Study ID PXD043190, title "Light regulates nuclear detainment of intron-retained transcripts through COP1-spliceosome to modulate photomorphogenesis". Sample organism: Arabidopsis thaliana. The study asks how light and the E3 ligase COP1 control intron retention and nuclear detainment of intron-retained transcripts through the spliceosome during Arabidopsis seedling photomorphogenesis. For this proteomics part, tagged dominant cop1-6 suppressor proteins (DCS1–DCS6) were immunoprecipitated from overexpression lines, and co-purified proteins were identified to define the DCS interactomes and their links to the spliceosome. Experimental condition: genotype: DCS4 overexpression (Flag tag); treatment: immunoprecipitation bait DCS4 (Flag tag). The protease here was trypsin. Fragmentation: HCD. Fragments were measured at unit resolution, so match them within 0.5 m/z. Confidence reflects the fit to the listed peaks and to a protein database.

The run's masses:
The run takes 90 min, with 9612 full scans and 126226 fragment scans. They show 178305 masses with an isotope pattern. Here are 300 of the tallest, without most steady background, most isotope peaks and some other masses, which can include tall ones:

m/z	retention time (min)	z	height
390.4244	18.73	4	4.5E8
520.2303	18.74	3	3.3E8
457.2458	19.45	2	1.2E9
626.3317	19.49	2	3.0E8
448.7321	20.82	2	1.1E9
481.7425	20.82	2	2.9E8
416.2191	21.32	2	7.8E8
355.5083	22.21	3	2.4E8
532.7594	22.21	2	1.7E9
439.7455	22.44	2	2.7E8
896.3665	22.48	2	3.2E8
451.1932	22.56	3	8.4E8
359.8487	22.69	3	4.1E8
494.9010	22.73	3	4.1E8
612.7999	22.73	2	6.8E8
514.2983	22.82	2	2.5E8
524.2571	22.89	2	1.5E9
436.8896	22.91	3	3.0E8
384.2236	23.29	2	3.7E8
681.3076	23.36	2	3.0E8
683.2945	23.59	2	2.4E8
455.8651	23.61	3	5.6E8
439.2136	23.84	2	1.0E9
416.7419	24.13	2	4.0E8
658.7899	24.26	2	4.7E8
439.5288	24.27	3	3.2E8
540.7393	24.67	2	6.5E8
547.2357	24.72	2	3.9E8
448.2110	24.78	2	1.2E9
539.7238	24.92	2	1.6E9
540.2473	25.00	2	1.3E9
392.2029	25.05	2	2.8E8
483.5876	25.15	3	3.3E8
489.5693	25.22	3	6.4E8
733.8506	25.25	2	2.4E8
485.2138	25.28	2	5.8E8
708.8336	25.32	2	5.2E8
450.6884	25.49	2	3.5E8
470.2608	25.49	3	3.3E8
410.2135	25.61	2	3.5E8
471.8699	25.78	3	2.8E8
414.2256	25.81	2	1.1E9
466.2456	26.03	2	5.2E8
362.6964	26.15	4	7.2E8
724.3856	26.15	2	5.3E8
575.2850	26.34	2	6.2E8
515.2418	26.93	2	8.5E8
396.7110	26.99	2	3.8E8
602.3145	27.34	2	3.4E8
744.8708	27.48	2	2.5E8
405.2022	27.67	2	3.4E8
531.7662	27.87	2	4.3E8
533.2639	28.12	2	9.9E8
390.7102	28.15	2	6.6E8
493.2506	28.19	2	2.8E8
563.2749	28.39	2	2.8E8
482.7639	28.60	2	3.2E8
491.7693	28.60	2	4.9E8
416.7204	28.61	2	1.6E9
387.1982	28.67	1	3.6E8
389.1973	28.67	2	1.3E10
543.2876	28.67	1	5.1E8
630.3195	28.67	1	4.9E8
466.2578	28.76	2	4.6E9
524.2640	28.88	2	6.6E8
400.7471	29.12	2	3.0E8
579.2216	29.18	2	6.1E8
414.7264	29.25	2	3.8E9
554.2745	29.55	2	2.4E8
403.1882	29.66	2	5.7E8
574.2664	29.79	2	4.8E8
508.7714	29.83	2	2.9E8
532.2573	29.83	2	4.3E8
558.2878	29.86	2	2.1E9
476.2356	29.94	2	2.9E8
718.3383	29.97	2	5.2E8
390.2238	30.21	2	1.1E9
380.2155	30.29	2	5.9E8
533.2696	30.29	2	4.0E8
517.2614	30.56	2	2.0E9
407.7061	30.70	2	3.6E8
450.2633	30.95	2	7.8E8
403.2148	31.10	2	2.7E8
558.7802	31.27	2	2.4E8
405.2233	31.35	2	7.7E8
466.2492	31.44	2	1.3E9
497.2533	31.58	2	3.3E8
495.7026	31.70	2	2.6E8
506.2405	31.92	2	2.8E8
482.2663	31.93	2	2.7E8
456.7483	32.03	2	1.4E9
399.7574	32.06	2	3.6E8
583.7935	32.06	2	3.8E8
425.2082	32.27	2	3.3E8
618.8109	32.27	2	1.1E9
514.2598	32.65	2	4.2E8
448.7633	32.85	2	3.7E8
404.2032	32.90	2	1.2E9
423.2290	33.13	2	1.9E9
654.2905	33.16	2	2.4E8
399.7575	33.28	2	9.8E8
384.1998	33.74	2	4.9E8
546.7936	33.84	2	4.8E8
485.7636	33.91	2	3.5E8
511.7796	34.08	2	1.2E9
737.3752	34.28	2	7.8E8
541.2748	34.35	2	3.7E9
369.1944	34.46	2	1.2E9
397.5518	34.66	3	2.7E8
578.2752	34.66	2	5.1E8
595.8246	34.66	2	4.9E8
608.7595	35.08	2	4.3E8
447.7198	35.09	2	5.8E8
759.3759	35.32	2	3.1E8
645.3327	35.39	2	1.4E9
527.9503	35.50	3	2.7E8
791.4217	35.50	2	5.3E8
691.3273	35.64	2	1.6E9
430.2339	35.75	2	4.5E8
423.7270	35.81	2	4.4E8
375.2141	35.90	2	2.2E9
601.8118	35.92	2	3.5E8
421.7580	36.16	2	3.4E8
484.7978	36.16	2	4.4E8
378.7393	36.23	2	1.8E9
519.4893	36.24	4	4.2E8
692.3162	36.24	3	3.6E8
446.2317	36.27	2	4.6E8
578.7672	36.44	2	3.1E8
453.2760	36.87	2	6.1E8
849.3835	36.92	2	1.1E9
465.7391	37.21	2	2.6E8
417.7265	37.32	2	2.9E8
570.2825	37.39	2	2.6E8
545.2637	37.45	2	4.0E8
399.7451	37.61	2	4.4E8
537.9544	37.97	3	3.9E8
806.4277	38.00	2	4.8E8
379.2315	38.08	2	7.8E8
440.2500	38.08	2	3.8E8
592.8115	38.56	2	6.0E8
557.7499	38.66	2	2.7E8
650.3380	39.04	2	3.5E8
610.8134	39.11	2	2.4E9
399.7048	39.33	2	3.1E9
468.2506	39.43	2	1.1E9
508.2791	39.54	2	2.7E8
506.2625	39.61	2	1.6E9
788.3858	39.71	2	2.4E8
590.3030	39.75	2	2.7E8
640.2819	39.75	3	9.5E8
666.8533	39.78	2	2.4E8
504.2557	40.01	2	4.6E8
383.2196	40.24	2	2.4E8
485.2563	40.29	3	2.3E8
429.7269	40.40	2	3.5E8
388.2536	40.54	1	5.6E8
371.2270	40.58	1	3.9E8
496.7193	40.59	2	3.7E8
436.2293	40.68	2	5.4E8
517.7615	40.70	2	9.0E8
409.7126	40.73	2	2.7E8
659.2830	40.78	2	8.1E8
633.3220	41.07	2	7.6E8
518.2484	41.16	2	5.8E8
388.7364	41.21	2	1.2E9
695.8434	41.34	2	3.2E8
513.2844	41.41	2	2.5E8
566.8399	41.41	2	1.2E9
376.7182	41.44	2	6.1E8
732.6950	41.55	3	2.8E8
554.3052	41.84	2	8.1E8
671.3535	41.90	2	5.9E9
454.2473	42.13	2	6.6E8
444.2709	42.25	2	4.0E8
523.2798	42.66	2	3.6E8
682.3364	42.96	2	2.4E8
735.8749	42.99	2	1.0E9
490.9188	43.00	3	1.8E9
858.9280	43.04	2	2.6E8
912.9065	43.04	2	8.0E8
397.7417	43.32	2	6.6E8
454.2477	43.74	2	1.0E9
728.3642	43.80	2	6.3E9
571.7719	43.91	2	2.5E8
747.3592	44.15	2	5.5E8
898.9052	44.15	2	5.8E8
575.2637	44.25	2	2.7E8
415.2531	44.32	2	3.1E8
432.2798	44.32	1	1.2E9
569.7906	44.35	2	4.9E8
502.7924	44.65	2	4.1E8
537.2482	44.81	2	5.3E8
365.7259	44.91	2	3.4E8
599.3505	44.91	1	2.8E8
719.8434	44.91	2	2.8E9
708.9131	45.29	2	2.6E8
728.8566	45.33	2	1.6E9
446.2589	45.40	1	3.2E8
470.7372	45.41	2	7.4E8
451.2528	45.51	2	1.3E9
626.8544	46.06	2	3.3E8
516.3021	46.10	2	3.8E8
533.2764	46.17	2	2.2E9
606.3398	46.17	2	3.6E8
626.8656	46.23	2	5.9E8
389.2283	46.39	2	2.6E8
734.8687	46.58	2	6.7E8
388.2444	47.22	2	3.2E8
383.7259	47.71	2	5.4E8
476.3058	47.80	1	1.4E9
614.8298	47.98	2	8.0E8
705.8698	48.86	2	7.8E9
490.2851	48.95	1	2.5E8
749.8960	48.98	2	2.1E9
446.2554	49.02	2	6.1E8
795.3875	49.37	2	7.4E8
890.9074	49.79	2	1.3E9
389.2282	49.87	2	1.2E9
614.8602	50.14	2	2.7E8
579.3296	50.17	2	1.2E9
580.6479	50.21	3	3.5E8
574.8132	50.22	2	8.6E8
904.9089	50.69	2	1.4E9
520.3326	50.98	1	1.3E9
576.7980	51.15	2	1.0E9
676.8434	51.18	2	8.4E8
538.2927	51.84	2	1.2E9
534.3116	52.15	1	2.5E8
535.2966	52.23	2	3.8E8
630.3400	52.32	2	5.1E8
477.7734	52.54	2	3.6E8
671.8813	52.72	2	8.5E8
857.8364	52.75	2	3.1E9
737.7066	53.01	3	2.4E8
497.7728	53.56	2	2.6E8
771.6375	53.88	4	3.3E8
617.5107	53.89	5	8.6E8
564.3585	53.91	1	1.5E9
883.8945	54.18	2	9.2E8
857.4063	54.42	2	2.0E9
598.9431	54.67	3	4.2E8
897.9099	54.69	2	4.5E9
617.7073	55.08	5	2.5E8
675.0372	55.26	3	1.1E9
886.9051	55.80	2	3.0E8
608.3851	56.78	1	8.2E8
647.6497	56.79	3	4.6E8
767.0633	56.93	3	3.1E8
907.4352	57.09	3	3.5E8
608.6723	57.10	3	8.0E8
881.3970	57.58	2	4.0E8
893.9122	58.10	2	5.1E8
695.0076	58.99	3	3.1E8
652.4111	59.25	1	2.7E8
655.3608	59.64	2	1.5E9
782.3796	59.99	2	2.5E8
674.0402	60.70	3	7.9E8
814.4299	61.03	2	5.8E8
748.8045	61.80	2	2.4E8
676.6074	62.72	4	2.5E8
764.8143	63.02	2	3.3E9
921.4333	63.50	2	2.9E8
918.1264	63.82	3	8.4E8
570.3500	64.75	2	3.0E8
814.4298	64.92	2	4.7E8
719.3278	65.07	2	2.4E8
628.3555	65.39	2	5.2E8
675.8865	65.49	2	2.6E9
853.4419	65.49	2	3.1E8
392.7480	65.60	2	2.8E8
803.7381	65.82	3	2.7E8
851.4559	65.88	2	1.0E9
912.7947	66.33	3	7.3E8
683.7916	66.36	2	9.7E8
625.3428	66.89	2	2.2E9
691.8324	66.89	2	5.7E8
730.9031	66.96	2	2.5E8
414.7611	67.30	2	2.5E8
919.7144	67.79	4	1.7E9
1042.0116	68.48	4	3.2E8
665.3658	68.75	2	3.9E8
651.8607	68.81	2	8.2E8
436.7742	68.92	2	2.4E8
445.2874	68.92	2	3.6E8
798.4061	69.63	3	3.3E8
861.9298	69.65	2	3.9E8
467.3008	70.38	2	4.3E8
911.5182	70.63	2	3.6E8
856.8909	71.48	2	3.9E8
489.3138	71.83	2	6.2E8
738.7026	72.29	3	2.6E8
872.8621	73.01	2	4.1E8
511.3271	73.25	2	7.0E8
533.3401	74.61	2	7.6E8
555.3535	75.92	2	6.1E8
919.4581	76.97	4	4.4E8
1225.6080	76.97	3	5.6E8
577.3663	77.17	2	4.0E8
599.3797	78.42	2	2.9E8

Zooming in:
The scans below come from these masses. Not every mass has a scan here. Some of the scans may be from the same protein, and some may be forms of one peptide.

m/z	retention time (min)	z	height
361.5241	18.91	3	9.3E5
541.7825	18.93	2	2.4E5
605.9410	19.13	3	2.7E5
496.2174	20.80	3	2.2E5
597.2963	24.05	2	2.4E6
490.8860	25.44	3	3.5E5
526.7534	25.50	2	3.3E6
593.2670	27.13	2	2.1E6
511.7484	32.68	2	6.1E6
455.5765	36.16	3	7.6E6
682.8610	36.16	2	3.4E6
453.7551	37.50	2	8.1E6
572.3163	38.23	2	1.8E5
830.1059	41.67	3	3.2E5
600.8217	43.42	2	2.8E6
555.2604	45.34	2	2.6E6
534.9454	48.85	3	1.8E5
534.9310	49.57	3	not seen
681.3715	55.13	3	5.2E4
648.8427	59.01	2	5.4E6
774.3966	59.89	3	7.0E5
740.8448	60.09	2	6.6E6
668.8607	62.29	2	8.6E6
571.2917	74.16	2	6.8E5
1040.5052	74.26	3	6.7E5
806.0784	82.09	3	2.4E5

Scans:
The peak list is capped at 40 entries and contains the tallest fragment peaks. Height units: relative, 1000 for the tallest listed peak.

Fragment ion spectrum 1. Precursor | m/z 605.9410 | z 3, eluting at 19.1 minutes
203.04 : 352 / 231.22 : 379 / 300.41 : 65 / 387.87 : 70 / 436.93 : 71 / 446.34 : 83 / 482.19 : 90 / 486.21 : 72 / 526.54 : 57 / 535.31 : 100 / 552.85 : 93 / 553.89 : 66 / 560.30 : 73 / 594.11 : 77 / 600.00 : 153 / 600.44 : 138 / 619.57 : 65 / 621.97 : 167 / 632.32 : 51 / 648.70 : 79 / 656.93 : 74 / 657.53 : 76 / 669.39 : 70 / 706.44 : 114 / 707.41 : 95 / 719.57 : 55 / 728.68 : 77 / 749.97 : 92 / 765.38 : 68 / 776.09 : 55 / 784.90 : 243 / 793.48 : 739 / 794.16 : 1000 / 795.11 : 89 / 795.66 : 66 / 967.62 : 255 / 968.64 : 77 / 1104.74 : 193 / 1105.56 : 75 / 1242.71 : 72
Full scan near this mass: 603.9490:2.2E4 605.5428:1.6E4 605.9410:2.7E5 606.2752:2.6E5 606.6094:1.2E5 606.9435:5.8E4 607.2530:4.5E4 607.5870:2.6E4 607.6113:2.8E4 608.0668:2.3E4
Labelled peaks: y5 at 535.31 | y7 at 765.38 | y9 at 967.62 | y10 at 1104.74 | y10 2+ at 552.85 | y12 2+ at 656.93 | y13 2+ at 706.44 | y14 2+ at 749.97 | y15 2+ at 793.48 | b2 at 231.22 | b10 2+ at 526.54 | b14 2+ at 728.68 | b12-H2O 2+ at 632.32 | b14-H2O 2+ at 719.57 | a2 at 203.04 | prec-H2O 3+ at 600.00 | y9 13C at 968.64 | y10 13C at 1105.56
Proposed peptides: {"TESSVAHHSDTESSVSR": "very strong, 99%"}
From: Uncharacterized protein (AXX17_At1g75570, A0A178WLW0)

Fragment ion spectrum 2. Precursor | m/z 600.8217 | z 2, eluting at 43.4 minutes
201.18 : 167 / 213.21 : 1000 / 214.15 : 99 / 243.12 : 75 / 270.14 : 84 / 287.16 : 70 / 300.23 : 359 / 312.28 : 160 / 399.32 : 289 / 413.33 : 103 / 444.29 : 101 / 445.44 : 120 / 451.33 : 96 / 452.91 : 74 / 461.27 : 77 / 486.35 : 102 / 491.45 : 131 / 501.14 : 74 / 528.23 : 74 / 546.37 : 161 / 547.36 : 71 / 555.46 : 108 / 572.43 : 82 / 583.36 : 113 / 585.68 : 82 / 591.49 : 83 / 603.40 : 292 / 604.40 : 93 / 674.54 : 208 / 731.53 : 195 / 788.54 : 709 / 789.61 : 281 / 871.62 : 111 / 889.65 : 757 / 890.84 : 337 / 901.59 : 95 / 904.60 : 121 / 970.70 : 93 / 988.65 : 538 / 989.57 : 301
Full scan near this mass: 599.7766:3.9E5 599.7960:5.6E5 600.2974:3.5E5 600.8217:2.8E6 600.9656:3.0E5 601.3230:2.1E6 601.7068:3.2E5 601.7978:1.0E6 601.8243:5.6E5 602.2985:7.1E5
Labelled peaks: y2 at 243.12 | y3 at 300.23 | y4 at 399.32 | y5 at 546.37 | y6 at 603.40 | y7 at 674.54 | y8 at 731.53 | y9 at 788.54 | y10 at 889.65 | y10 2+ at 445.44 | y11 at 988.65 | b2 at 213.21 | b3 at 312.28 | b4 at 413.33 | b10 at 901.59 | y5-H2O at 528.23 | y5 13C at 547.36 | y6 13C at 604.40 | y9 13C at 789.61 | y10 13C at 890.84 | y11 13C at 989.57
Proposed peptides: {"IVVTGGAGFVGSH": "very strong, 99%"}
From: UDP-glucuronic acid decarboxylase 1 (UXS1, Q8VZC0)

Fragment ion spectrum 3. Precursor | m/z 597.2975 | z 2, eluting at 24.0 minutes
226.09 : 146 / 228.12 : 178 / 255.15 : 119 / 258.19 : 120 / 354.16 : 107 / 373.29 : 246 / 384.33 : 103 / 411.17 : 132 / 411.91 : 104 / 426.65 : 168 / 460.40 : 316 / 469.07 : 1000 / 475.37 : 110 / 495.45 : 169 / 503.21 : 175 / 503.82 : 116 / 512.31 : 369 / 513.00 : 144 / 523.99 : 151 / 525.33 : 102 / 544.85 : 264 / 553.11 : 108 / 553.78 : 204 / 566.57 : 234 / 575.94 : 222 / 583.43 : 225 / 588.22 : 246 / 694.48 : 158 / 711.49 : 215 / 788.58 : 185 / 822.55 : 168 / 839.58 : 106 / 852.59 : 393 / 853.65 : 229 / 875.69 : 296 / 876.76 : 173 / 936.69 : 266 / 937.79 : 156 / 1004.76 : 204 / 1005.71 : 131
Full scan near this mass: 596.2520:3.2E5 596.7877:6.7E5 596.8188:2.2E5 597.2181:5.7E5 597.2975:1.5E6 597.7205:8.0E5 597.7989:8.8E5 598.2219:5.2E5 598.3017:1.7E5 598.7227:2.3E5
Labelled peaks: y2 at 255.15 | y3 at 384.33 | y4 at 512.31 | y5 at 583.43 | y6 at 711.49 | y7 at 839.58 | y8 at 936.69 | y8 2+ at 469.07 | b3 at 258.19 | y6-NH3 at 694.48 | y7-NH3 at 822.55 | prec-H2O 2+ at 588.22 | y8 13C at 937.79
Proposed peptides: {"VASPQQAQEVH": "very strong, 99%"}
From: Triosephosphate isomerase, chloroplastic (TIM, Q9SKP6)

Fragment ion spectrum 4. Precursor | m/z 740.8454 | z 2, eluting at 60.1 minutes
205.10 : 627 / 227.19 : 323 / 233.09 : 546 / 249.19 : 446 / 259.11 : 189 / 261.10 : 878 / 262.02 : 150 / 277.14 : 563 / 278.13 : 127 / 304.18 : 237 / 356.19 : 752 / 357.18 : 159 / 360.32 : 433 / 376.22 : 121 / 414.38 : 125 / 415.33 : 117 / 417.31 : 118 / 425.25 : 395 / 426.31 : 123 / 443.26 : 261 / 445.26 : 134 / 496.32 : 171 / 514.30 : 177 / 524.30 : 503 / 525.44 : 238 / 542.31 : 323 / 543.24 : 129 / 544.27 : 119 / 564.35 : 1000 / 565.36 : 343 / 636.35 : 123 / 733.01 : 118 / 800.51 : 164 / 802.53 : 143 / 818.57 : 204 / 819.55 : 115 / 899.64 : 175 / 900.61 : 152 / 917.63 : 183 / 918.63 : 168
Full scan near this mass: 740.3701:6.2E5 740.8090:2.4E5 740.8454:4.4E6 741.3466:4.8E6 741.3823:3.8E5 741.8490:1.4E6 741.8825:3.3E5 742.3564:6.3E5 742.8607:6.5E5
Labelled peaks: y2 at 205.10 | y3 at 304.18 | y5 at 564.35 | b2 at 277.14 | b3 at 376.22 | b8 at 917.63 | b2-H2O at 259.11 | a2 at 249.19 | a4 at 445.26 | y5 13C at 565.36
Proposed peptides: {"EFVPEESVPYVGE": "very strong, 99%"}
From: Uroporphyrinogen decarboxylase 2, chloroplastic (HEME2, O22886)

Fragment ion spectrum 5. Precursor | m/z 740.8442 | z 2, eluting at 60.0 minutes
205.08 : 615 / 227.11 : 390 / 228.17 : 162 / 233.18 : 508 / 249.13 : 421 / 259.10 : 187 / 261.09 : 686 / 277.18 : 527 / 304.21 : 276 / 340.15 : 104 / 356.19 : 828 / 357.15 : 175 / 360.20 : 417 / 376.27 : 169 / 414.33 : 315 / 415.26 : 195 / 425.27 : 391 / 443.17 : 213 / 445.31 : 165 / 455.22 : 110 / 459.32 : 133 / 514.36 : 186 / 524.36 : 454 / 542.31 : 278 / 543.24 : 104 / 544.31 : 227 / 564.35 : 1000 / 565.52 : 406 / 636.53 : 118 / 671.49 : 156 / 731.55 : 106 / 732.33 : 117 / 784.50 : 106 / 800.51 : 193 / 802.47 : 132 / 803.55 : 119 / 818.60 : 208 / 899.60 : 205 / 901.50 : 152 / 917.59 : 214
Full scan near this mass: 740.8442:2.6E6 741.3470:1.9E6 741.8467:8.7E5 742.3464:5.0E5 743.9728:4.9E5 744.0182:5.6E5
Same precursor as scan 4 and at about the same time. The peaks in common include that scan's b2, b3, b8, y2, y3 and y5.
Labelled peaks: y2 at 205.08 | y3 at 304.21 | y5 at 564.35 | b2 at 277.18 | b3 at 376.27 | b8 at 917.59 | b2-H2O at 259.10 | b4-H2O at 455.22 | a2 at 249.13 | a4 at 445.31 | y5 13C at 565.52
Proposed peptides: {"EFVPEESVPYVGE": "very strong, 99%"}
From: Uroporphyrinogen decarboxylase 2, chloroplastic (HEME2, O22886)

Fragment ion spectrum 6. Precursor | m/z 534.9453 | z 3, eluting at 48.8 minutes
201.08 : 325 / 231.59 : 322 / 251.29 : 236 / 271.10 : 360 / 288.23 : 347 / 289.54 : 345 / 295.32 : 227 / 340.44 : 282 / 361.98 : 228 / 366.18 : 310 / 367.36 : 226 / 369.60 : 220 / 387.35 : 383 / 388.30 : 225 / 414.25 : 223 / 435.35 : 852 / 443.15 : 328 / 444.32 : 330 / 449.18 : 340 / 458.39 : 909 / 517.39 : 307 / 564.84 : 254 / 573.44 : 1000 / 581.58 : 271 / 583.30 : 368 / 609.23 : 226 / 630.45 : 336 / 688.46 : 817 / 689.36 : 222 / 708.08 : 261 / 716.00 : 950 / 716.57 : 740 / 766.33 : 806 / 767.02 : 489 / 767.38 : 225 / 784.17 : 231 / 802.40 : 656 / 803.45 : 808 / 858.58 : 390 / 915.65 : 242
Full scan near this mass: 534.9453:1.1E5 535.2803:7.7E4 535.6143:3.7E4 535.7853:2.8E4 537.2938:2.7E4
Labelled peaks: y2 at 288.23 | y3 at 387.35 | y4 at 458.39 | y5 at 573.44 | y6 at 688.46 | y12 2+ at 716.00 | y13 2+ at 766.33 | b4 at 443.15 | b7 at 802.40 | b8 at 915.65 | b11 2+ at 609.23 | y6 13C at 689.36
Proposed peptides: {"ATNRPFDLDDAVIR": "very strong, 99%"}
From: AAA+ ATPase domain-containing protein (AXX17_At1g44380, A0A178W6M4)

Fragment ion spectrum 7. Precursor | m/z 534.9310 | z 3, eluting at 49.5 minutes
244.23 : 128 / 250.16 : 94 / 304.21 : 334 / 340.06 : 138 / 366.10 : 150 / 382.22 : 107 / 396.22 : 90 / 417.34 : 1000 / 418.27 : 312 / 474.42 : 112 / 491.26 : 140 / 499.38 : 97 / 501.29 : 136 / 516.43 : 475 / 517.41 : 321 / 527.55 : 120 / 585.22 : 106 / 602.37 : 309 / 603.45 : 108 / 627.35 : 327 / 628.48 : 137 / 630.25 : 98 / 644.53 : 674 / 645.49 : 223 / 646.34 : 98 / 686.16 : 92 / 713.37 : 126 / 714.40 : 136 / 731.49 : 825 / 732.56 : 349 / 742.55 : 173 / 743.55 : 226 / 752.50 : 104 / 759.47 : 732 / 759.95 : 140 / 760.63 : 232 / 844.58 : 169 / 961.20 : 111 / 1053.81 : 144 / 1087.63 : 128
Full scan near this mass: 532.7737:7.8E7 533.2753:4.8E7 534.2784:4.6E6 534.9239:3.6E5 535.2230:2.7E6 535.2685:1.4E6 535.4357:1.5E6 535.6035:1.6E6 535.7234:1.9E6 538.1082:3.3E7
Labelled peaks: none made
Proposed peptides: none found

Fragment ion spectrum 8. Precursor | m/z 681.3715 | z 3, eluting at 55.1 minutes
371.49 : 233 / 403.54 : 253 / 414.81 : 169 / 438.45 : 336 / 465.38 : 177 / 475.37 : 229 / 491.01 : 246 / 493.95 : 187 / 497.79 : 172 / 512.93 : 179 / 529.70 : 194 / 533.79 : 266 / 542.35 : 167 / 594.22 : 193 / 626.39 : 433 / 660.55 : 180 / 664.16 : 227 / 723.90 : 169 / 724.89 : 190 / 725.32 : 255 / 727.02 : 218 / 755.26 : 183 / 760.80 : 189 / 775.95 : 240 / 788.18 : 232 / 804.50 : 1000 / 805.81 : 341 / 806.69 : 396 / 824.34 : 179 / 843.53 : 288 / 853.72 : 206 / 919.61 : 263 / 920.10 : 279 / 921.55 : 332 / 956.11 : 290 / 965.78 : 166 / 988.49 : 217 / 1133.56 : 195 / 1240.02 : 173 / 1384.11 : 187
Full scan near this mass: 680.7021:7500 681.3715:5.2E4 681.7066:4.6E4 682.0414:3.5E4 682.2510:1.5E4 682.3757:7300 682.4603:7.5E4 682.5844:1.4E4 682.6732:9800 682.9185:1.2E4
Labelled peaks: y4 at 438.45 | y8 at 804.50 | y9 at 919.61 | b6 at 626.39 | b7 at 725.32 | b8 at 853.72 | b10 2+ at 512.93 | y19-H2O 2+ at 956.11
Proposed peptides: {"LGRDIAVQGNVDPGVLFGSK": "strong, 90%"}
From: Uroporphyrinogen decarboxylase 2, chloroplastic (HEME2, O22886)

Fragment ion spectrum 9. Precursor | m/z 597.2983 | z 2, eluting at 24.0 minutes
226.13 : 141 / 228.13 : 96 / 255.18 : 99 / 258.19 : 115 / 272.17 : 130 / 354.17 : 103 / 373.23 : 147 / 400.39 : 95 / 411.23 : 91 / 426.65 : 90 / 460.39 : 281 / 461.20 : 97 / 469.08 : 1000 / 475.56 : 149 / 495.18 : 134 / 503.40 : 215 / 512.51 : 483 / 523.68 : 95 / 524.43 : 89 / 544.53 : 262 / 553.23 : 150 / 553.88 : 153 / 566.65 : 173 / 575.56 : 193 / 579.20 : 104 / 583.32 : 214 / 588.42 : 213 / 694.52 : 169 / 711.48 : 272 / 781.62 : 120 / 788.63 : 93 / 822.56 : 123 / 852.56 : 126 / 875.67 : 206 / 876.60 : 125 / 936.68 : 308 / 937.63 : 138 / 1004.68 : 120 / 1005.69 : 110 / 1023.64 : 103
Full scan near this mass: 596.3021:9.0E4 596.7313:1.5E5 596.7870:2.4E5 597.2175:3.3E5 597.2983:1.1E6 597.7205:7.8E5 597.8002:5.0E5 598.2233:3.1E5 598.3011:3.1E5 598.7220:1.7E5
The same precursor as scan 3 and at about the same time. The peaks in common include that scan's b3, y2, y5, y6, y8 and y8 2+.
Labelled peaks: y2 at 255.18 | y5 at 583.32 | y6 at 711.48 | y8 at 936.68 | y8 2+ at 469.08 | y9 at 1023.64 | b3 at 258.19 | y6-NH3 at 694.52 | y7-NH3 at 822.56 | y4 or y9 2+ at 512.51 | prec-H2O 2+ at 588.42 | y8 13C at 937.63
Proposed peptides: {"VASPQQAQEVH": "very strong, 99%"}
From: Triosephosphate isomerase, chloroplastic (TIM, Q9SKP6)

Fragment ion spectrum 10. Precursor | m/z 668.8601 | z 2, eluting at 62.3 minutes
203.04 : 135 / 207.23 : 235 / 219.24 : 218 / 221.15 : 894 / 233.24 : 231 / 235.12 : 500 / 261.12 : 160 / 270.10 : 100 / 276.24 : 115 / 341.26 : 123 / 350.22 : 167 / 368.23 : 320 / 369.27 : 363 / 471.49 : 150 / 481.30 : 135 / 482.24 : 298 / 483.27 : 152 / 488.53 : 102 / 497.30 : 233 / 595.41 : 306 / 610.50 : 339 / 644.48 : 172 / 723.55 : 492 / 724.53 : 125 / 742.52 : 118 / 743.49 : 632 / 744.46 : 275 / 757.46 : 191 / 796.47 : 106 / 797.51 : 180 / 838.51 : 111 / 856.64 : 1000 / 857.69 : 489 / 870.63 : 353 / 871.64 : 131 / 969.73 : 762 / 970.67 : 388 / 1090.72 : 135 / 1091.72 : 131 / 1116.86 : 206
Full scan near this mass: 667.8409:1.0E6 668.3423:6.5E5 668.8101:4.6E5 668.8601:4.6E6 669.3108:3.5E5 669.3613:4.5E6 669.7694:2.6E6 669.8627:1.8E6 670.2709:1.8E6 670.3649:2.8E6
Labelled peaks: y2 at 221.15 | y3 at 368.23 | y4 at 481.30 | y10 at 1090.72 | b6 at 644.48 | b7 at 743.49 | b8 at 856.64 | b9 at 969.73 | b10 at 1116.86 | y3-H2O at 350.22 | b8-H2O at 838.51 | a2 at 219.24 | b7 13C at 744.46 | b8 13C at 857.69 | b9 13C at 970.67
Proposed peptides: {"VFKPDGVILFSD": "very strong, 99%"}
From: Uroporphyrinogen decarboxylase 2, chloroplastic (HEME2, O22886)

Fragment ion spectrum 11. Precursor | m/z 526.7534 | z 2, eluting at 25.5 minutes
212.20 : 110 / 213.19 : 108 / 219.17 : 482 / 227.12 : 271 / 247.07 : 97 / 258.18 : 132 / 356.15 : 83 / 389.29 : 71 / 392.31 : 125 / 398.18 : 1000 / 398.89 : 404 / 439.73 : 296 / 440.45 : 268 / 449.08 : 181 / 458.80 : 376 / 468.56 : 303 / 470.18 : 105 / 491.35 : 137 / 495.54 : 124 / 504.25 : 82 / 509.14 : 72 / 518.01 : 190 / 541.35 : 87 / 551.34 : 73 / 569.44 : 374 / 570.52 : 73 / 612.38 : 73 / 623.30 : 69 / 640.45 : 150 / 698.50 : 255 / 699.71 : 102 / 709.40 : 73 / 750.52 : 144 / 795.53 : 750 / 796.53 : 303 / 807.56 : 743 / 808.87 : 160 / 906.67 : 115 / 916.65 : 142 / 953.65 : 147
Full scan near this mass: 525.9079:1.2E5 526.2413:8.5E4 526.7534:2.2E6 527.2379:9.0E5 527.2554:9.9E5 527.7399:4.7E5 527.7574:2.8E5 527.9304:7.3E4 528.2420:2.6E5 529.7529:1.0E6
Labelled peaks: y2 at 227.12 | y4 at 440.45 | y5 at 569.44 | y6 at 698.50 | y7 at 795.53 | y7 2+ at 398.18 | y8 2+ at 449.08 | y9 at 953.65 | b3 at 258.18 | y5-H2O at 551.34 | y7-H2O 2+ at 389.29 | b7-H2O at 709.40 | prec-H2O 2+ at 518.01 | y5 13C at 570.52 | y7 13C at 796.53
Proposed peptides: {"VGTPEENVAH": "very strong, 99%"}
From: Uroporphyrinogen decarboxylase 2, chloroplastic (HEME2, O22886)

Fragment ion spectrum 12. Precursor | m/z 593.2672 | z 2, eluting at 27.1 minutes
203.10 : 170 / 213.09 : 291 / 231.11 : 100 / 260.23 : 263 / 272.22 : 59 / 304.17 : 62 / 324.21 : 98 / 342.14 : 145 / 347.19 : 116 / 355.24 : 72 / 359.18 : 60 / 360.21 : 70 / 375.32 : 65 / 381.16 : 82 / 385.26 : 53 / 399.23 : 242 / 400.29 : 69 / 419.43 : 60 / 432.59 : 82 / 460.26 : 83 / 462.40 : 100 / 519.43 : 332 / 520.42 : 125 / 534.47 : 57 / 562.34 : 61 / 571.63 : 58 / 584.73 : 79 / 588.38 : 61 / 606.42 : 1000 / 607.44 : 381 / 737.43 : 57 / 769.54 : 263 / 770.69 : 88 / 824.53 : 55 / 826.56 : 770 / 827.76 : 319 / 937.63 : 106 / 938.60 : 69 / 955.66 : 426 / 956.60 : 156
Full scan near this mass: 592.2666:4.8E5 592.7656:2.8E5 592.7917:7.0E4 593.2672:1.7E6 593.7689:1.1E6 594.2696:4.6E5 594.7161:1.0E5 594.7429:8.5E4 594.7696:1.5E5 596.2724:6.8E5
Labelled peaks: y3 at 375.32 | y4 at 462.40 | y5 at 519.43 | y6 at 606.42 | y7 at 769.54 | y7 2+ at 385.26 | y8 at 826.56 | y9 at 955.66 | b2 at 231.11 | b3 at 360.21 | y6-H2O at 588.38 | y9-H2O at 937.63 | b2-H2O at 213.09 | b3-H2O at 342.14 | b4-H2O at 399.23 | b5-H2O at 562.34 | a2 at 203.10 | y2 or y5 2+ at 260.23 | y5 13C at 520.42 | y6 13C at 607.44 | y7 13C at 770.69 | y9 13C at 956.60
Proposed peptides: {"ETEGYSGSDLK": "very strong, 99%"}
From: AAA+ ATPase domain-containing protein (AXX17_At1g44380, A0A178W6M4)

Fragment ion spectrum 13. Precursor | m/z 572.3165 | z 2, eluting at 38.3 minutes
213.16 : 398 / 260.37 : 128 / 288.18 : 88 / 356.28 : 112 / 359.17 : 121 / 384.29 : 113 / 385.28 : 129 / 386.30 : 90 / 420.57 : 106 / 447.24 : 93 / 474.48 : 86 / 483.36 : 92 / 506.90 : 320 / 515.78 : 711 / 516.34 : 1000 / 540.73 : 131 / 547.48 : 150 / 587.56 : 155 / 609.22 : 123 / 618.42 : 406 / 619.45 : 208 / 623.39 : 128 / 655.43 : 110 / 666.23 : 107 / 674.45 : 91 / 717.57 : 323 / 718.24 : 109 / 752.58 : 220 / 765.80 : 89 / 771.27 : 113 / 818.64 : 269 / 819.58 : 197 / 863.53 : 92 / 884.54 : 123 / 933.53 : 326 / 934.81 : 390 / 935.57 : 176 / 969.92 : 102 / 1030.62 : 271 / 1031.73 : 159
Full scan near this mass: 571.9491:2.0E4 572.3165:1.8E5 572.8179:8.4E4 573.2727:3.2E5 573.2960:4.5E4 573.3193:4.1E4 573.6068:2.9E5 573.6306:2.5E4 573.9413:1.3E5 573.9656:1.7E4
Labelled peaks: y2 at 260.37 | y5 at 547.48 | y6 at 618.42 | y7 at 717.57 | y8 at 818.64 | y9 at 933.53 | y10 at 1030.62 | y10 2+ at 515.78 | b9 at 884.54 | y10-H2O 2+ at 506.90 | y6 13C at 619.45 | y10 13C at 1031.73
Proposed peptides: {"IPDTVASEAIK": "very strong, 99%"}
From: Nitrate regulatory gene2 protein (NRG2, Q93YU8)

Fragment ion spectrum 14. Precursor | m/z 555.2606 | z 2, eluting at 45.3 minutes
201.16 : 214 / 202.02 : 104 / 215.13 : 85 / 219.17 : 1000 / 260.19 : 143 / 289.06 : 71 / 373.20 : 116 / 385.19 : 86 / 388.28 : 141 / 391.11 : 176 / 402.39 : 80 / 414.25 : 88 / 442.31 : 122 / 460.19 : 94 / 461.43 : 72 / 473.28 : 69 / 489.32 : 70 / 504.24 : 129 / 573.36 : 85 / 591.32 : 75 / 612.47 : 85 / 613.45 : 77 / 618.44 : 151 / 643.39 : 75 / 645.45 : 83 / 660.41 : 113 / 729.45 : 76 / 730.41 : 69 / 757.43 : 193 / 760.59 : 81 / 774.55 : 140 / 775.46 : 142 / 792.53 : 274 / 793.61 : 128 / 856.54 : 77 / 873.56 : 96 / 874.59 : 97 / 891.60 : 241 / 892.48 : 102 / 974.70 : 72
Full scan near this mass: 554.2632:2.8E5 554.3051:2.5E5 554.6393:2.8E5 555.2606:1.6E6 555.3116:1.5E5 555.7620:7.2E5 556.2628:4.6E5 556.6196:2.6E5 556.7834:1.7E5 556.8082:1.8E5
Labelled peaks: b4 at 391.11 | b5 at 504.24 | b6 at 591.32 | b8 at 792.53 | y4-H2O at 414.25 | b4-H2O at 373.20 | b6-H2O at 573.36 | b7-H2O at 660.41 | b8-NH3 at 775.46 | b10-H2O at 974.70 | b2-H2O or y2-H2O at 201.16 | y2 or b2 at 219.17 | b9-H2O or y9-H2O at 873.56 | y9-NH3 or b9-NH3 at 874.59 | y9 or b9 at 891.60 | b8 13C at 793.61
Proposed peptides: {"MSGDLSSNVTV": "very strong, 99%"}
From: Keratin, type II cytoskeletal 2 epidermal (KRT2, P35908, Homo sapiens) (or a close relative), a common contaminant

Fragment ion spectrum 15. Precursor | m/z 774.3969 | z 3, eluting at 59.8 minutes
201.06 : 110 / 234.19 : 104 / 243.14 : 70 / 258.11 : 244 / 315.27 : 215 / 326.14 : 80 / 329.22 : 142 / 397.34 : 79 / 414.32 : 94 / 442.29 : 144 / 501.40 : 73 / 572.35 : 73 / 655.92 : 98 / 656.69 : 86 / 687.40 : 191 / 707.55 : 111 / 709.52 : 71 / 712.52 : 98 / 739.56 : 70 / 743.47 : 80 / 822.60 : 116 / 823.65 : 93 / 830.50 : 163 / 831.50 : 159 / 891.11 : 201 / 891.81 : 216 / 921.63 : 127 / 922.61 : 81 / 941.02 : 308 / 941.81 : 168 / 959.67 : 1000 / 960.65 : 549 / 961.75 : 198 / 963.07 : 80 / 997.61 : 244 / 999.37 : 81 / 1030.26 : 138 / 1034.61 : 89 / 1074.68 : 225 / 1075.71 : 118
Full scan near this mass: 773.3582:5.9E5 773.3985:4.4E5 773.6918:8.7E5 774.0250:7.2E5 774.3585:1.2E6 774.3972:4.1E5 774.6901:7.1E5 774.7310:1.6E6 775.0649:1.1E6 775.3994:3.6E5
Labelled peaks: y8 at 959.67 | y9 at 1074.68 | y11 2+ at 655.92 | y12 2+ at 712.52 | y15 2+ at 891.11 | b3 at 258.11 | b4 at 329.22 | b5 at 442.29 | a5 at 414.32 | y8 13C at 960.65 | y9 13C at 1075.71
Proposed peptides: {"AGEALVIEDIHVDPPQAYEVR": "strong, 90%"}
From: Alcohol dehydrogenase-like 1 (At1g22430, Q9SK86)

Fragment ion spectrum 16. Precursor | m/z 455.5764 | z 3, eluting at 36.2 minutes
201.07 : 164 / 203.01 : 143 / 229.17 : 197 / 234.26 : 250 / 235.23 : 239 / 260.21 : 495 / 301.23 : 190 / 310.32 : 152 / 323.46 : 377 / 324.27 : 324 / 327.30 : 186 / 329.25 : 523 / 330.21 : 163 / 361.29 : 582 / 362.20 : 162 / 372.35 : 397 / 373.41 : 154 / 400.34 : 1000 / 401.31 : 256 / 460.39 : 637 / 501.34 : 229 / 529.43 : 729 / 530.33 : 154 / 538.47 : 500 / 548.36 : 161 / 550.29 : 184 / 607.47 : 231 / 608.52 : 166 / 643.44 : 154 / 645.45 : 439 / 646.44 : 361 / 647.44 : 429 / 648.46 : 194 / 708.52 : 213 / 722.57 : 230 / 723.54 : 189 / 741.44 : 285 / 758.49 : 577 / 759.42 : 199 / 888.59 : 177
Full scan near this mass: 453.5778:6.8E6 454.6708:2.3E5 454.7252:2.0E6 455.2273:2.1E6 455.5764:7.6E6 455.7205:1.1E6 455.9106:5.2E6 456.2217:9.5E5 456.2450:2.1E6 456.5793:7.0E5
Labelled peaks: y2 at 260.21 | y3 at 361.29 | y4 at 460.39 | y5 at 607.47 | y6 at 722.57 | b3 at 329.25 | b4 at 400.34 | b5 at 529.43 | b6 at 643.44 | b7 at 758.49 | b7-NH3 at 741.44 | a3 at 301.23 | a5 at 501.34 | y3 13C at 362.20 | b4 13C at 401.31 | b5 13C at 530.33 | b7 13C at 759.42
Proposed peptides: {"RTAAENDFVTLK": "very strong, 99%"}
From: Keratin, type II cytoskeletal 2 epidermal (KRT2, P35908, Homo sapiens) (or a close relative), a common contaminant

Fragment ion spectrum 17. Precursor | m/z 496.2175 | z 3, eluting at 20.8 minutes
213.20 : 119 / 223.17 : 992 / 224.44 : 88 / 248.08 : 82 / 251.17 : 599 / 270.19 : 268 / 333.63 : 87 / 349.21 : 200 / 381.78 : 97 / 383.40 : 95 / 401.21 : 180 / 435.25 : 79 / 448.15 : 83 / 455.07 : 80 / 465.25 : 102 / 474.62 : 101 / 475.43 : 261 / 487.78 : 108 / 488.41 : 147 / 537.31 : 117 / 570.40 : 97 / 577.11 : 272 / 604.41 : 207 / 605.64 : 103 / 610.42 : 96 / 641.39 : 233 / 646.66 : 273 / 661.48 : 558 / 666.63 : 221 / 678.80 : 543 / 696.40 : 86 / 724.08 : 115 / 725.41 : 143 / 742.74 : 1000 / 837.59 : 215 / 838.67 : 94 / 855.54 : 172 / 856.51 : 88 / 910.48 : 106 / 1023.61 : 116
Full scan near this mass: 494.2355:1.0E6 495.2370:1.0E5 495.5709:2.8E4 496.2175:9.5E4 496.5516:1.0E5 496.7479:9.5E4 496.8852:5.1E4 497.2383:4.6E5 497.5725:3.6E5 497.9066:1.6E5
Labelled peaks: y2 at 248.08 | y3 at 349.21 | y9 at 1023.61 | y12 2+ at 678.80 | b8 at 910.48 | y4 or y8 2+ at 448.15
Proposed peptides: {"MGM(+15.99)KEDSDEVTTK": "moderate, 65%", "M(+15.99)GMKEDSDEVTTK": "very weak, 35%"}
The doubt is over which residue is modified.
From: Brefeldin A-inhibited guanine nucleotide-exchange protein 5 (BIG5, F4IXW2)

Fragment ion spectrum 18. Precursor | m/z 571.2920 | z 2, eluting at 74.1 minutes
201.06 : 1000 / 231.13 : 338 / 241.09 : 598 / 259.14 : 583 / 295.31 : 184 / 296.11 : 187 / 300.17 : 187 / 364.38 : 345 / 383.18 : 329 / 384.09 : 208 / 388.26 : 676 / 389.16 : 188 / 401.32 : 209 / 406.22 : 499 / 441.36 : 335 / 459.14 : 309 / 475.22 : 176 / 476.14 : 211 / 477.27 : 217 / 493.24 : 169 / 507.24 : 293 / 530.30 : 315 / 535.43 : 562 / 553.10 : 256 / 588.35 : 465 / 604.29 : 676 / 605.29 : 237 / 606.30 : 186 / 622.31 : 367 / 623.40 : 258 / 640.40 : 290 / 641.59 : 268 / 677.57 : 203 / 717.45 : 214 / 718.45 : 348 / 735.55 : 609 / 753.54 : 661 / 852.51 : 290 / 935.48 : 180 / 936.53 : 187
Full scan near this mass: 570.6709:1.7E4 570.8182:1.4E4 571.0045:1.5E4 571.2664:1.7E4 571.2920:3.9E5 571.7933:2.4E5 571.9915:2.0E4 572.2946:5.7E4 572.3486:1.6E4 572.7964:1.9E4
Labelled peaks: b2 at 259.14 | b3 at 406.22 | b5 at 640.40 | b6 at 753.54 | b7 at 852.51 | b2-H2O at 241.09 | b3-H2O at 388.26 | b5-H2O at 622.31 | b8-H2O at 935.48 | a2 at 231.13 | b3-H2O 13C at 389.16
Proposed peptides: {"EEFFSLVTVA": "very strong, 99%"}
From: Large ribosomal subunit protein eL31z (RPL31A, Q9SLL7) (or a close relative)

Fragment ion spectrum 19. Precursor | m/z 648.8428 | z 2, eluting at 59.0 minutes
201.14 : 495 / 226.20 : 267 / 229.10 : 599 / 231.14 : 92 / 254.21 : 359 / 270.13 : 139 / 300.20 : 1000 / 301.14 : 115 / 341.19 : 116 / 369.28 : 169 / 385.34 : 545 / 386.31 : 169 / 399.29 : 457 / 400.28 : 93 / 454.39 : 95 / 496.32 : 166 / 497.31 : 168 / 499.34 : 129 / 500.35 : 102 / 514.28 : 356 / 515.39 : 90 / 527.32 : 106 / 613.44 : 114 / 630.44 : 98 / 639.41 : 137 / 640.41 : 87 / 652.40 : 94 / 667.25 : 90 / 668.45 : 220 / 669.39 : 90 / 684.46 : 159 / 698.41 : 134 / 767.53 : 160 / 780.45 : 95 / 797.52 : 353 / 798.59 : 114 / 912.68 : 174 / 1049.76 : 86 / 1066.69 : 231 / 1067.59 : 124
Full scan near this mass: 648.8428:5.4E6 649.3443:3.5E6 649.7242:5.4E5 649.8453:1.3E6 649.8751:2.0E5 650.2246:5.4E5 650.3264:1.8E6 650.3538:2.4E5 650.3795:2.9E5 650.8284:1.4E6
Labelled peaks: y2 at 231.14 | y4 at 385.34 | y5 at 500.35 | b2 at 229.10 | b3 at 300.20 | b4 at 399.29 | b5 at 527.32 | b7 at 698.41 | b8 at 797.52 | b11 at 1066.69 | b8-NH3 at 780.45 | a2 at 201.14 | a5 at 499.34 | y4 13C at 386.31 | b4 13C at 400.28 | b8 13C at 798.59 | b11 13C at 1067.59
Proposed peptides: {"DIAVQGNVDPGVL": "very strong, 99%"}
From: Uroporphyrinogen decarboxylase 2, chloroplastic (HEME2, O22886)

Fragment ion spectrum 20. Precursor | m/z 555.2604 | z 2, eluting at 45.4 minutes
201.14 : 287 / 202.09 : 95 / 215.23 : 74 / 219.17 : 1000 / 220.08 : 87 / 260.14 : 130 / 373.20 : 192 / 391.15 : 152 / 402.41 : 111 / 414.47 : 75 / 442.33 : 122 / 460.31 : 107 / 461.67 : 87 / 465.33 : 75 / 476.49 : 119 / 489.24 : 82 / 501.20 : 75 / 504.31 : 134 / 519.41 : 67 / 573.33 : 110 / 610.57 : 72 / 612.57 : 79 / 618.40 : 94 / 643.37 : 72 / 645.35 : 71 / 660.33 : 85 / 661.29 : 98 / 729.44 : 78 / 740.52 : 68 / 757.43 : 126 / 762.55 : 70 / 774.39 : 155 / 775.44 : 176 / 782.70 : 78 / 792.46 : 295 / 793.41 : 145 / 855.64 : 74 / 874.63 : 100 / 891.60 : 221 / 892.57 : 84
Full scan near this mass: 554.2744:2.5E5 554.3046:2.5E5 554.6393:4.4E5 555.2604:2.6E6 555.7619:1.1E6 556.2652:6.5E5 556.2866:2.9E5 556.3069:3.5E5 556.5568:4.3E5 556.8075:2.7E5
Same precursor as scan 14 and at about the same time. Shared peaks include that scan's b4, b5 and b8.
Labelled peaks: y5 at 519.41 | b4 at 391.15 | b5 at 504.31 | b8 at 792.46 | y4-H2O at 414.47 | b4-H2O at 373.20 | b6-H2O at 573.33 | b7-H2O at 660.33 | b8-H2O at 774.39 | b8-NH3 at 775.44 | b2-H2O or y2-H2O at 201.14 | b2 or y2 at 219.17 | y9 or b9 at 891.60 | b8 13C at 793.41
Proposed peptides: {"MSGDLSSNVTV": "very strong, 99%"}
From: Keratin, type II cytoskeletal 2 epidermal (KRT2, P35908, Homo sapiens) (or a close relative), a common contaminant

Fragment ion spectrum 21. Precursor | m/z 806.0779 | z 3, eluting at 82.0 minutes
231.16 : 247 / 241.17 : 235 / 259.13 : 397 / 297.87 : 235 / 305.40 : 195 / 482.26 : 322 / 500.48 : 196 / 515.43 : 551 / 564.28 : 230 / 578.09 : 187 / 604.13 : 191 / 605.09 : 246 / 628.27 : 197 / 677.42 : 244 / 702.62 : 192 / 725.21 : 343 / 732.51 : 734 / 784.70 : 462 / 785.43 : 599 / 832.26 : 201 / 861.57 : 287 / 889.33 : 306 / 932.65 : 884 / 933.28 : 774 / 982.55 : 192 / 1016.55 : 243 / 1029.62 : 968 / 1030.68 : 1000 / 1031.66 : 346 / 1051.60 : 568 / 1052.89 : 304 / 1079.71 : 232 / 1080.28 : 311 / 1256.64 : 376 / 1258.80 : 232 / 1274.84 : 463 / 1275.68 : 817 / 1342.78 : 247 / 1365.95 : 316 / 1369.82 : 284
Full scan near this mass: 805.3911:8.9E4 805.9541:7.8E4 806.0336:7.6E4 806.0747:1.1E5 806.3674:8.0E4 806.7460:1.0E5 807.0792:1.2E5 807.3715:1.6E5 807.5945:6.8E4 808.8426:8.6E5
Labelled peaks: y3 at 305.40 | y8 at 732.51 | y9 at 861.57 | y11 at 1029.62 | y11 2+ at 515.43 | y18 2+ at 889.33 | y21 2+ at 1079.71 | b2 at 259.13 | b2-H2O at 241.17 | b11-H2O at 1256.64 | b12-H2O at 1369.82 | a2 at 231.16 | y10 or y19 2+ at 932.65
Proposed peptides: {"EEFFSLVTVAEIPAEGLSGLGTK, carrying a sodium ion in place of a proton (+21.982 Da) at an undetermined site": "weak, 40%"}
From: Large ribosomal subunit protein eL31z (RPL31A, Q9SLL7) (or a close relative), if the peptide is right

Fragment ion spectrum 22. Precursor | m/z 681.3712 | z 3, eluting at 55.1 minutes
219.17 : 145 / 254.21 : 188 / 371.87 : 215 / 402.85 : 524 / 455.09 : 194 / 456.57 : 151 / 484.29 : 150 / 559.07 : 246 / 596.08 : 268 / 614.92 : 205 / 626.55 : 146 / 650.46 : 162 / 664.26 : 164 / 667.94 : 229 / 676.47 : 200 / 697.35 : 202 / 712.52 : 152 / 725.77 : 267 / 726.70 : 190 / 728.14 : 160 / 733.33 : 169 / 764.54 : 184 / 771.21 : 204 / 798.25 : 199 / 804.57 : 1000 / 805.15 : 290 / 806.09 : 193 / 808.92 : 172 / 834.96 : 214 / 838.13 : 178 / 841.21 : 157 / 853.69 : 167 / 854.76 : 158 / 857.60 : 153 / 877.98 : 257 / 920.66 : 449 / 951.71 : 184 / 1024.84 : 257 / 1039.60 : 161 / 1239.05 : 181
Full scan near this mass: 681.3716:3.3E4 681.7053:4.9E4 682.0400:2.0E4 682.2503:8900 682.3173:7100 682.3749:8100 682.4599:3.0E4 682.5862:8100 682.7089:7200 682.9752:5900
The same precursor as scan 8 and at about the same time. Recurring here: that scan's b6, b7, b8 and y8.
Labelled peaks: y8 at 804.57 | y8 2+ at 402.85 | b6 at 626.55 | b7 at 725.77 | b8 at 853.69 | b10 at 1024.84 | b12 at 1239.05 | b14 2+ at 697.35
Proposed peptides: {"LGRDIAVQGNVDPGVLFGSK": "strong, 90%"}
From: Uroporphyrinogen decarboxylase 2, chloroplastic (HEME2, O22886)

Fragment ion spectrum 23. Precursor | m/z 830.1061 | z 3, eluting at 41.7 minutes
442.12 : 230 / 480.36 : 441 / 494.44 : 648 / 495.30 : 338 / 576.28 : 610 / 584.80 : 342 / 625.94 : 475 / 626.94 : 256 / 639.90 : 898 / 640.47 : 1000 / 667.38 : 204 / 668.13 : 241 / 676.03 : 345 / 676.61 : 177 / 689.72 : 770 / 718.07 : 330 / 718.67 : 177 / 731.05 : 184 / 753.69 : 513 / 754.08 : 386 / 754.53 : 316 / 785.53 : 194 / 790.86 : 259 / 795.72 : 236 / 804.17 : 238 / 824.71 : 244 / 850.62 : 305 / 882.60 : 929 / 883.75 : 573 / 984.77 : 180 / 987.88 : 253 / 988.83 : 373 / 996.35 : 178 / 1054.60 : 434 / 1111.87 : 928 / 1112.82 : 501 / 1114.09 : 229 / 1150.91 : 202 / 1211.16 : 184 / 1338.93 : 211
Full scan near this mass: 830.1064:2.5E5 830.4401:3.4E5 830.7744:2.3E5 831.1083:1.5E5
Labelled peaks: y7 at 785.53 | y8 at 882.60 | y8 2+ at 442.12 | y10 at 1054.60 | y11 at 1111.87 | y13 at 1338.93 | y16 3+ at 584.80 | b7 at 850.62 | b8 at 987.88 | b8 2+ at 494.44 | b9 at 1150.91 | b9 2+ at 576.28 | b10 2+ at 639.90 | b11 2+ at 689.72 | b12 2+ at 718.07 | b13 2+ at 753.69 | b14 2+ at 804.17 | y8 13C at 883.75 | y11 13C at 1112.82
Proposed peptides: {"LQQRPNLHYQVGATPEGVEVPR": "strong, 90%"}
From: 2-oxoglutarate (2OG) and Fe(II)-dependent oxygenase superfamily protein (C24_LOCUS24868, A0A5S9YC64)

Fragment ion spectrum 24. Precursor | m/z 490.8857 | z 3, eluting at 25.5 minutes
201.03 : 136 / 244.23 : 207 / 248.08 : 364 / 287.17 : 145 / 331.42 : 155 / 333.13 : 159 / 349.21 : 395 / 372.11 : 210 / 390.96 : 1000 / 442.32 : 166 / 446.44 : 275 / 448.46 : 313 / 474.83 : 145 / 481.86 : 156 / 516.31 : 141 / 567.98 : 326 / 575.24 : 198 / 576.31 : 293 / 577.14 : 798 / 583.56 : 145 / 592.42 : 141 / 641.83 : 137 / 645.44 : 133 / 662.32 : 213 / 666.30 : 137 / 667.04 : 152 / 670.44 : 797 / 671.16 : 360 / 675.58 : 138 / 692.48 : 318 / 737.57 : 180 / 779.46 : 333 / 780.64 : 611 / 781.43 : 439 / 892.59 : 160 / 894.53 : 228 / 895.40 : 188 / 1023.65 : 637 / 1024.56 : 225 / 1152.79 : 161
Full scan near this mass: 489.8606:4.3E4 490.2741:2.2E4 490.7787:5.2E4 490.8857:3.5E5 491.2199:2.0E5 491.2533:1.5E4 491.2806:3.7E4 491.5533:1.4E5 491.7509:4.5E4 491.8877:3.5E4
Labelled peaks: y2 at 248.08 | y3 at 349.21 | y4 at 448.46 | y10 2+ at 576.31 | y11 2+ at 641.83 | y12 2+ at 670.44 | y3-H2O at 331.42 | y6 or b6 at 692.48 | y7 or b7 at 779.46 | y8 or b8 at 894.53 | y9 or b9 at 1023.65
Proposed peptides: {"MGMKEDSDEVTTK": "very strong, 99%"}
From: Brefeldin A-inhibited guanine nucleotide-exchange protein 5 (BIG5, F4IXW2)

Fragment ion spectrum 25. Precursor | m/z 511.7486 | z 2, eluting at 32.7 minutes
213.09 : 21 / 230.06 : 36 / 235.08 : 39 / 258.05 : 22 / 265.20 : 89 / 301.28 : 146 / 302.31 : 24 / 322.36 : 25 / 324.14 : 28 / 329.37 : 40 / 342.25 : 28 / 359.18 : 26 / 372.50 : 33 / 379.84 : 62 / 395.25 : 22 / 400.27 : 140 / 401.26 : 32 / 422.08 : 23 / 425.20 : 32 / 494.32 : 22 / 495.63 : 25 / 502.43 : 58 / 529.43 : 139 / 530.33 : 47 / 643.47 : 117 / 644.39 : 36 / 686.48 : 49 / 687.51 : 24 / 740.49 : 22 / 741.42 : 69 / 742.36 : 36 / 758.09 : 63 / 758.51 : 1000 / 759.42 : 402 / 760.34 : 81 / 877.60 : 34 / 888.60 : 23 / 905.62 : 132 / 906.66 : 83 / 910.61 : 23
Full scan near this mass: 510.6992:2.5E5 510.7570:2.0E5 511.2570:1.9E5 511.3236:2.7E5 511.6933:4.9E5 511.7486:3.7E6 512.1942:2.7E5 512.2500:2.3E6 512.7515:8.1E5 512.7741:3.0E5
Compared with scan 16, this peptide measures about 342.22 Da lighter. Recurring here: that scan's b3, b4, b5, b6 and b7. Shifted by that mass: that scan's y5 to 265.20 (y2 here).
Labelled peaks: y2 at 265.20 | y4 at 494.32 | b3 at 329.37 | b4 at 400.27 | b5 at 529.43 | b6 at 643.47 | b7 at 758.51 | b8 at 905.62 | b7-H2O at 740.49 | b7-NH3 at 741.42 | b8-NH3 at 888.60 | a3 at 301.28 | b4 13C at 401.26 | b5 13C at 530.33 | b6 13C at 644.39 | b7-NH3 13C at 742.36 | b7 13C at 759.42 | b8 13C at 906.66
Proposed peptides: {"RTAAENDFV": "very strong, 99%"}
From: Keratin, type II cytoskeletal 2 epidermal (KRT2, P35908, Homo sapiens) (or a close relative), a common contaminant

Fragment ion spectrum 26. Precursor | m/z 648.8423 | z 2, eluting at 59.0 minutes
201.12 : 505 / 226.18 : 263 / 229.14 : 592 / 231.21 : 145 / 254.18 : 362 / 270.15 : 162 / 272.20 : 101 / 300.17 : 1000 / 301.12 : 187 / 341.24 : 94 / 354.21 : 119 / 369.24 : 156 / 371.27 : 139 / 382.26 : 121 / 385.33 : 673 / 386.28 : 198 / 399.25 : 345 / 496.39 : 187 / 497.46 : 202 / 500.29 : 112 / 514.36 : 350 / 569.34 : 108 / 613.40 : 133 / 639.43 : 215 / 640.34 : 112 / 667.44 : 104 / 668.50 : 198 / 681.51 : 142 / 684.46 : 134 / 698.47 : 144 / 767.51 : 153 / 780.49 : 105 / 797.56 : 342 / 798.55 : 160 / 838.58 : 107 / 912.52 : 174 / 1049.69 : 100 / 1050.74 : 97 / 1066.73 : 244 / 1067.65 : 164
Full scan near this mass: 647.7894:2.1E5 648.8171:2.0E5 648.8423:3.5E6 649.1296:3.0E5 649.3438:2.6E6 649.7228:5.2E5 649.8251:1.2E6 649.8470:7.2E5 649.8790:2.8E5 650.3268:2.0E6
Same precursor as scan 19 and at about the same time. Recurring here: scan 19's b3, b4, b7, b8, b11, y2, y4 and y5.
Labelled peaks: y2 at 231.21 | y4 at 385.33 | y5 at 500.29 | b2 at 229.14 | b3 at 300.17 | b4 at 399.25 | b7 at 698.47 | b8 at 797.56 | b9 at 912.52 | b11 at 1066.73 | y3-H2O at 270.15 | b7-NH3 at 681.51 | b8-NH3 at 780.49 | b11-NH3 at 1049.69 | a2 at 201.12 | a3 at 272.20 | a4 at 371.27 | y4 13C at 386.28 | b8 13C at 798.55 | b11 13C at 1067.65
Proposed peptides: {"DIAVQGNVDPGVL": "very strong, 99%"}
From: Uroporphyrinogen decarboxylase 2, chloroplastic (HEME2, O22886)

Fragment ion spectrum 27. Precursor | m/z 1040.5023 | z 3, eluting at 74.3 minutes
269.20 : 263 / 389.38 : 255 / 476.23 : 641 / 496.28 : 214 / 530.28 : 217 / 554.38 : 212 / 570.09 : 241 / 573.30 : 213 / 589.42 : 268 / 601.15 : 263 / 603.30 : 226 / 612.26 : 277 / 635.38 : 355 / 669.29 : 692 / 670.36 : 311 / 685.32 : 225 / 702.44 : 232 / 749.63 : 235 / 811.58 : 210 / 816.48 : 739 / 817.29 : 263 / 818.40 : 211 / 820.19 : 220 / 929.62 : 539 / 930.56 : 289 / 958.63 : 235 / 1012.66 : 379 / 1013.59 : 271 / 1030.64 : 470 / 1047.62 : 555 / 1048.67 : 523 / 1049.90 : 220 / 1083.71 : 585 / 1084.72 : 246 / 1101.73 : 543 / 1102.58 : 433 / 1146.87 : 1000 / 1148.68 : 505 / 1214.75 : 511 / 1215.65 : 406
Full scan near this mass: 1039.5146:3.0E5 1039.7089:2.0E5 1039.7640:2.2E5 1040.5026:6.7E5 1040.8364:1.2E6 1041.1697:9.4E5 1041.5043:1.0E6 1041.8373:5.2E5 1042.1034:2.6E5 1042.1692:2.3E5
Labelled peaks: y4 at 389.38 | y5 at 476.23 | y6 at 589.42 | y7 at 702.44 | y10 at 1047.62 | y11 at 1146.87 | b5 at 554.38 | b6 at 669.29 | b7 at 816.48 | b8 at 929.62 | b9 at 1030.64 | b10 at 1101.73 | b11 at 1214.75 | b9-H2O at 1012.66 | b10-H2O at 1083.71 | b6 13C at 670.36 | b7 13C at 817.29 | b8 13C at 930.56 | b10-H2O 13C at 1084.72 | b10 13C at 1102.58 | b11 13C at 1215.65
Proposed peptides: {"(-17.03)-QAYAHDFITALPNGYNTIVDDDLLSGGQK": "very strong, 99%"}
From: ABC transporter B family member 26, chloroplastic (ABCB26, Q8RY46)

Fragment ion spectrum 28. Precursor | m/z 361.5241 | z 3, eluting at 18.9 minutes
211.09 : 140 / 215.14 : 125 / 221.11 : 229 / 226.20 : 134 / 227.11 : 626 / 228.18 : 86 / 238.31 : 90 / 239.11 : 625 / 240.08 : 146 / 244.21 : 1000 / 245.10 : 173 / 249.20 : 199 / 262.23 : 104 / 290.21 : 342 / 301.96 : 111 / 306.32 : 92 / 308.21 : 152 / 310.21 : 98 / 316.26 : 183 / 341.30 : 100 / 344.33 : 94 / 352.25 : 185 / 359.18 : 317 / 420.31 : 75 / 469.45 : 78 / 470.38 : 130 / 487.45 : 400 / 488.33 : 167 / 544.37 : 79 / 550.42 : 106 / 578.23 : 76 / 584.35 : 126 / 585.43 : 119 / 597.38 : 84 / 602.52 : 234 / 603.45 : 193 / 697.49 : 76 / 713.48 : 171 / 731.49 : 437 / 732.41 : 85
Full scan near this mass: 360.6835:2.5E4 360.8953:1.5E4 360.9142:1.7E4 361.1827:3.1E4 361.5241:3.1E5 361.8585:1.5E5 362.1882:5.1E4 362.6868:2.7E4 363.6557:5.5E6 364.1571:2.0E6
Labelled peaks: y2 at 244.21 | y4 at 487.45 | y5 at 602.52 | y5 2+ at 301.96 | y6 at 731.49 | y8 3+ at 316.26 | b2 at 239.11 | b3 at 352.25 | b7 2+ at 420.31 | y2-H2O at 226.20 | b2-H2O at 221.11 | b5-H2O at 578.23 | y4 13C at 488.33 | y6 13C at 732.41
Proposed peptides: {"HTLEDSRPK": "very strong, 99%"}
From: SIT4 phosphatase-associated family protein (At1g30470, F4I6B2)

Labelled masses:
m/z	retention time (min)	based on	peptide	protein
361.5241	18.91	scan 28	HTLEDSRPK	SIT4 phosphatase-associated family protein (F4I6B2)
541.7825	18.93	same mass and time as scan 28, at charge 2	HTLEDSRPK	SIT4 phosphatase-associated family protein (F4I6B2)
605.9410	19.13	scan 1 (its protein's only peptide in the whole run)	TESSVAHHSDTESSVSR	Uncharacterized protein (A0A178WLW0) (rests on one peptide)
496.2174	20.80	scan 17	MGM(+15.99)KEDSDEVTTK (site uncertain)	BIG5
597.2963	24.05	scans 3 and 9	VASPQQAQEVH	TIM
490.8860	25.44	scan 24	MGMKEDSDEVTTK	BIG5
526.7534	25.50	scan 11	VGTPEENVAH	HEME2
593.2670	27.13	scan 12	ETEGYSGSDLK	AAA+ ATPase domain-containing protein (A0A178W6M4)
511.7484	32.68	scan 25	RTAAENDFV	KRT2 of Homo sapiens (or a close relative), a contaminant
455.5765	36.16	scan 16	RTAAENDFVTLK	KRT2 of Homo sapiens (or a close relative), a contaminant
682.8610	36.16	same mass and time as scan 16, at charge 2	RTAAENDFVTLK	KRT2 of Homo sapiens (or a close relative), a contaminant
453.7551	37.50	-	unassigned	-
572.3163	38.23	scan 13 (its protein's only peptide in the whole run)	IPDTVASEAIK	NRG2 (rests on one peptide)
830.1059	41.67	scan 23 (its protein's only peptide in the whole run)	LQQRPNLHYQVGATPEGVEVPR	2-oxoglutarate (2OG) and Fe(II)-dependent oxygenase superfamily protein (A0A5S9YC64) (rests on one peptide)
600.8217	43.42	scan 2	IVVTGGAGFVGSH	UXS1
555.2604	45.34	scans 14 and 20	MSGDLSSNVTV	KRT2 of Homo sapiens (or a close relative), a contaminant
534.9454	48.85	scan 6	ATNRPFDLDDAVIR	AAA+ ATPase domain-containing protein (A0A178W6M4)
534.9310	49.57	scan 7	unassigned	-
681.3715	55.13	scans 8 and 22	LGRDIAVQGNVDPGVLFGSK	HEME2
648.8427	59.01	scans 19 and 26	DIAVQGNVDPGVL	HEME2
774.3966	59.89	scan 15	AGEALVIEDIHVDPPQAYEVR	At1g22430
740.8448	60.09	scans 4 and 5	EFVPEESVPYVGE	HEME2
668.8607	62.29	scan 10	VFKPDGVILFSD	HEME2
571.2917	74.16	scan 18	EEFFSLVTVA	RPL31A (or a close relative)
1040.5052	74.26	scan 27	(-17.03)-QAYAHDFITALPNGYNTIVDDDLLSGGQK	ABCB26
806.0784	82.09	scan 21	EEFFSLVTVAEIPAEGLSGLGTK, carrying a sodium ion in place of a proton (+21.982 Da) at an undetermined site (only a guess)	RPL31A (or a close relative), if the peptide is right

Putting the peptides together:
- Scans 4, 5, 8, 10, 11, 19, 22 and 26: 5 peptides of Uroporphyrinogen decarboxylase 2, chloroplastic (HEME2, O22886). These scans cover residues 113-124, 161-173, 327-346 and 375-384 of its 394 residues.
- Scans 6 and 12: 2 peptides of AAA+ ATPase domain-containing protein (AXX17_At1g44380, A0A178W6M4). These scans cover residues 860-873 and 914-924 of its 1003 residues.
- Scans 14, 16, 20 and 25: 3 peptides of Keratin, type II cytoskeletal 2 epidermal (KRT2, P35908, Homo sapiens), a common contaminant. These scans cover residues 275-286 and 491-501 of its 639 residues.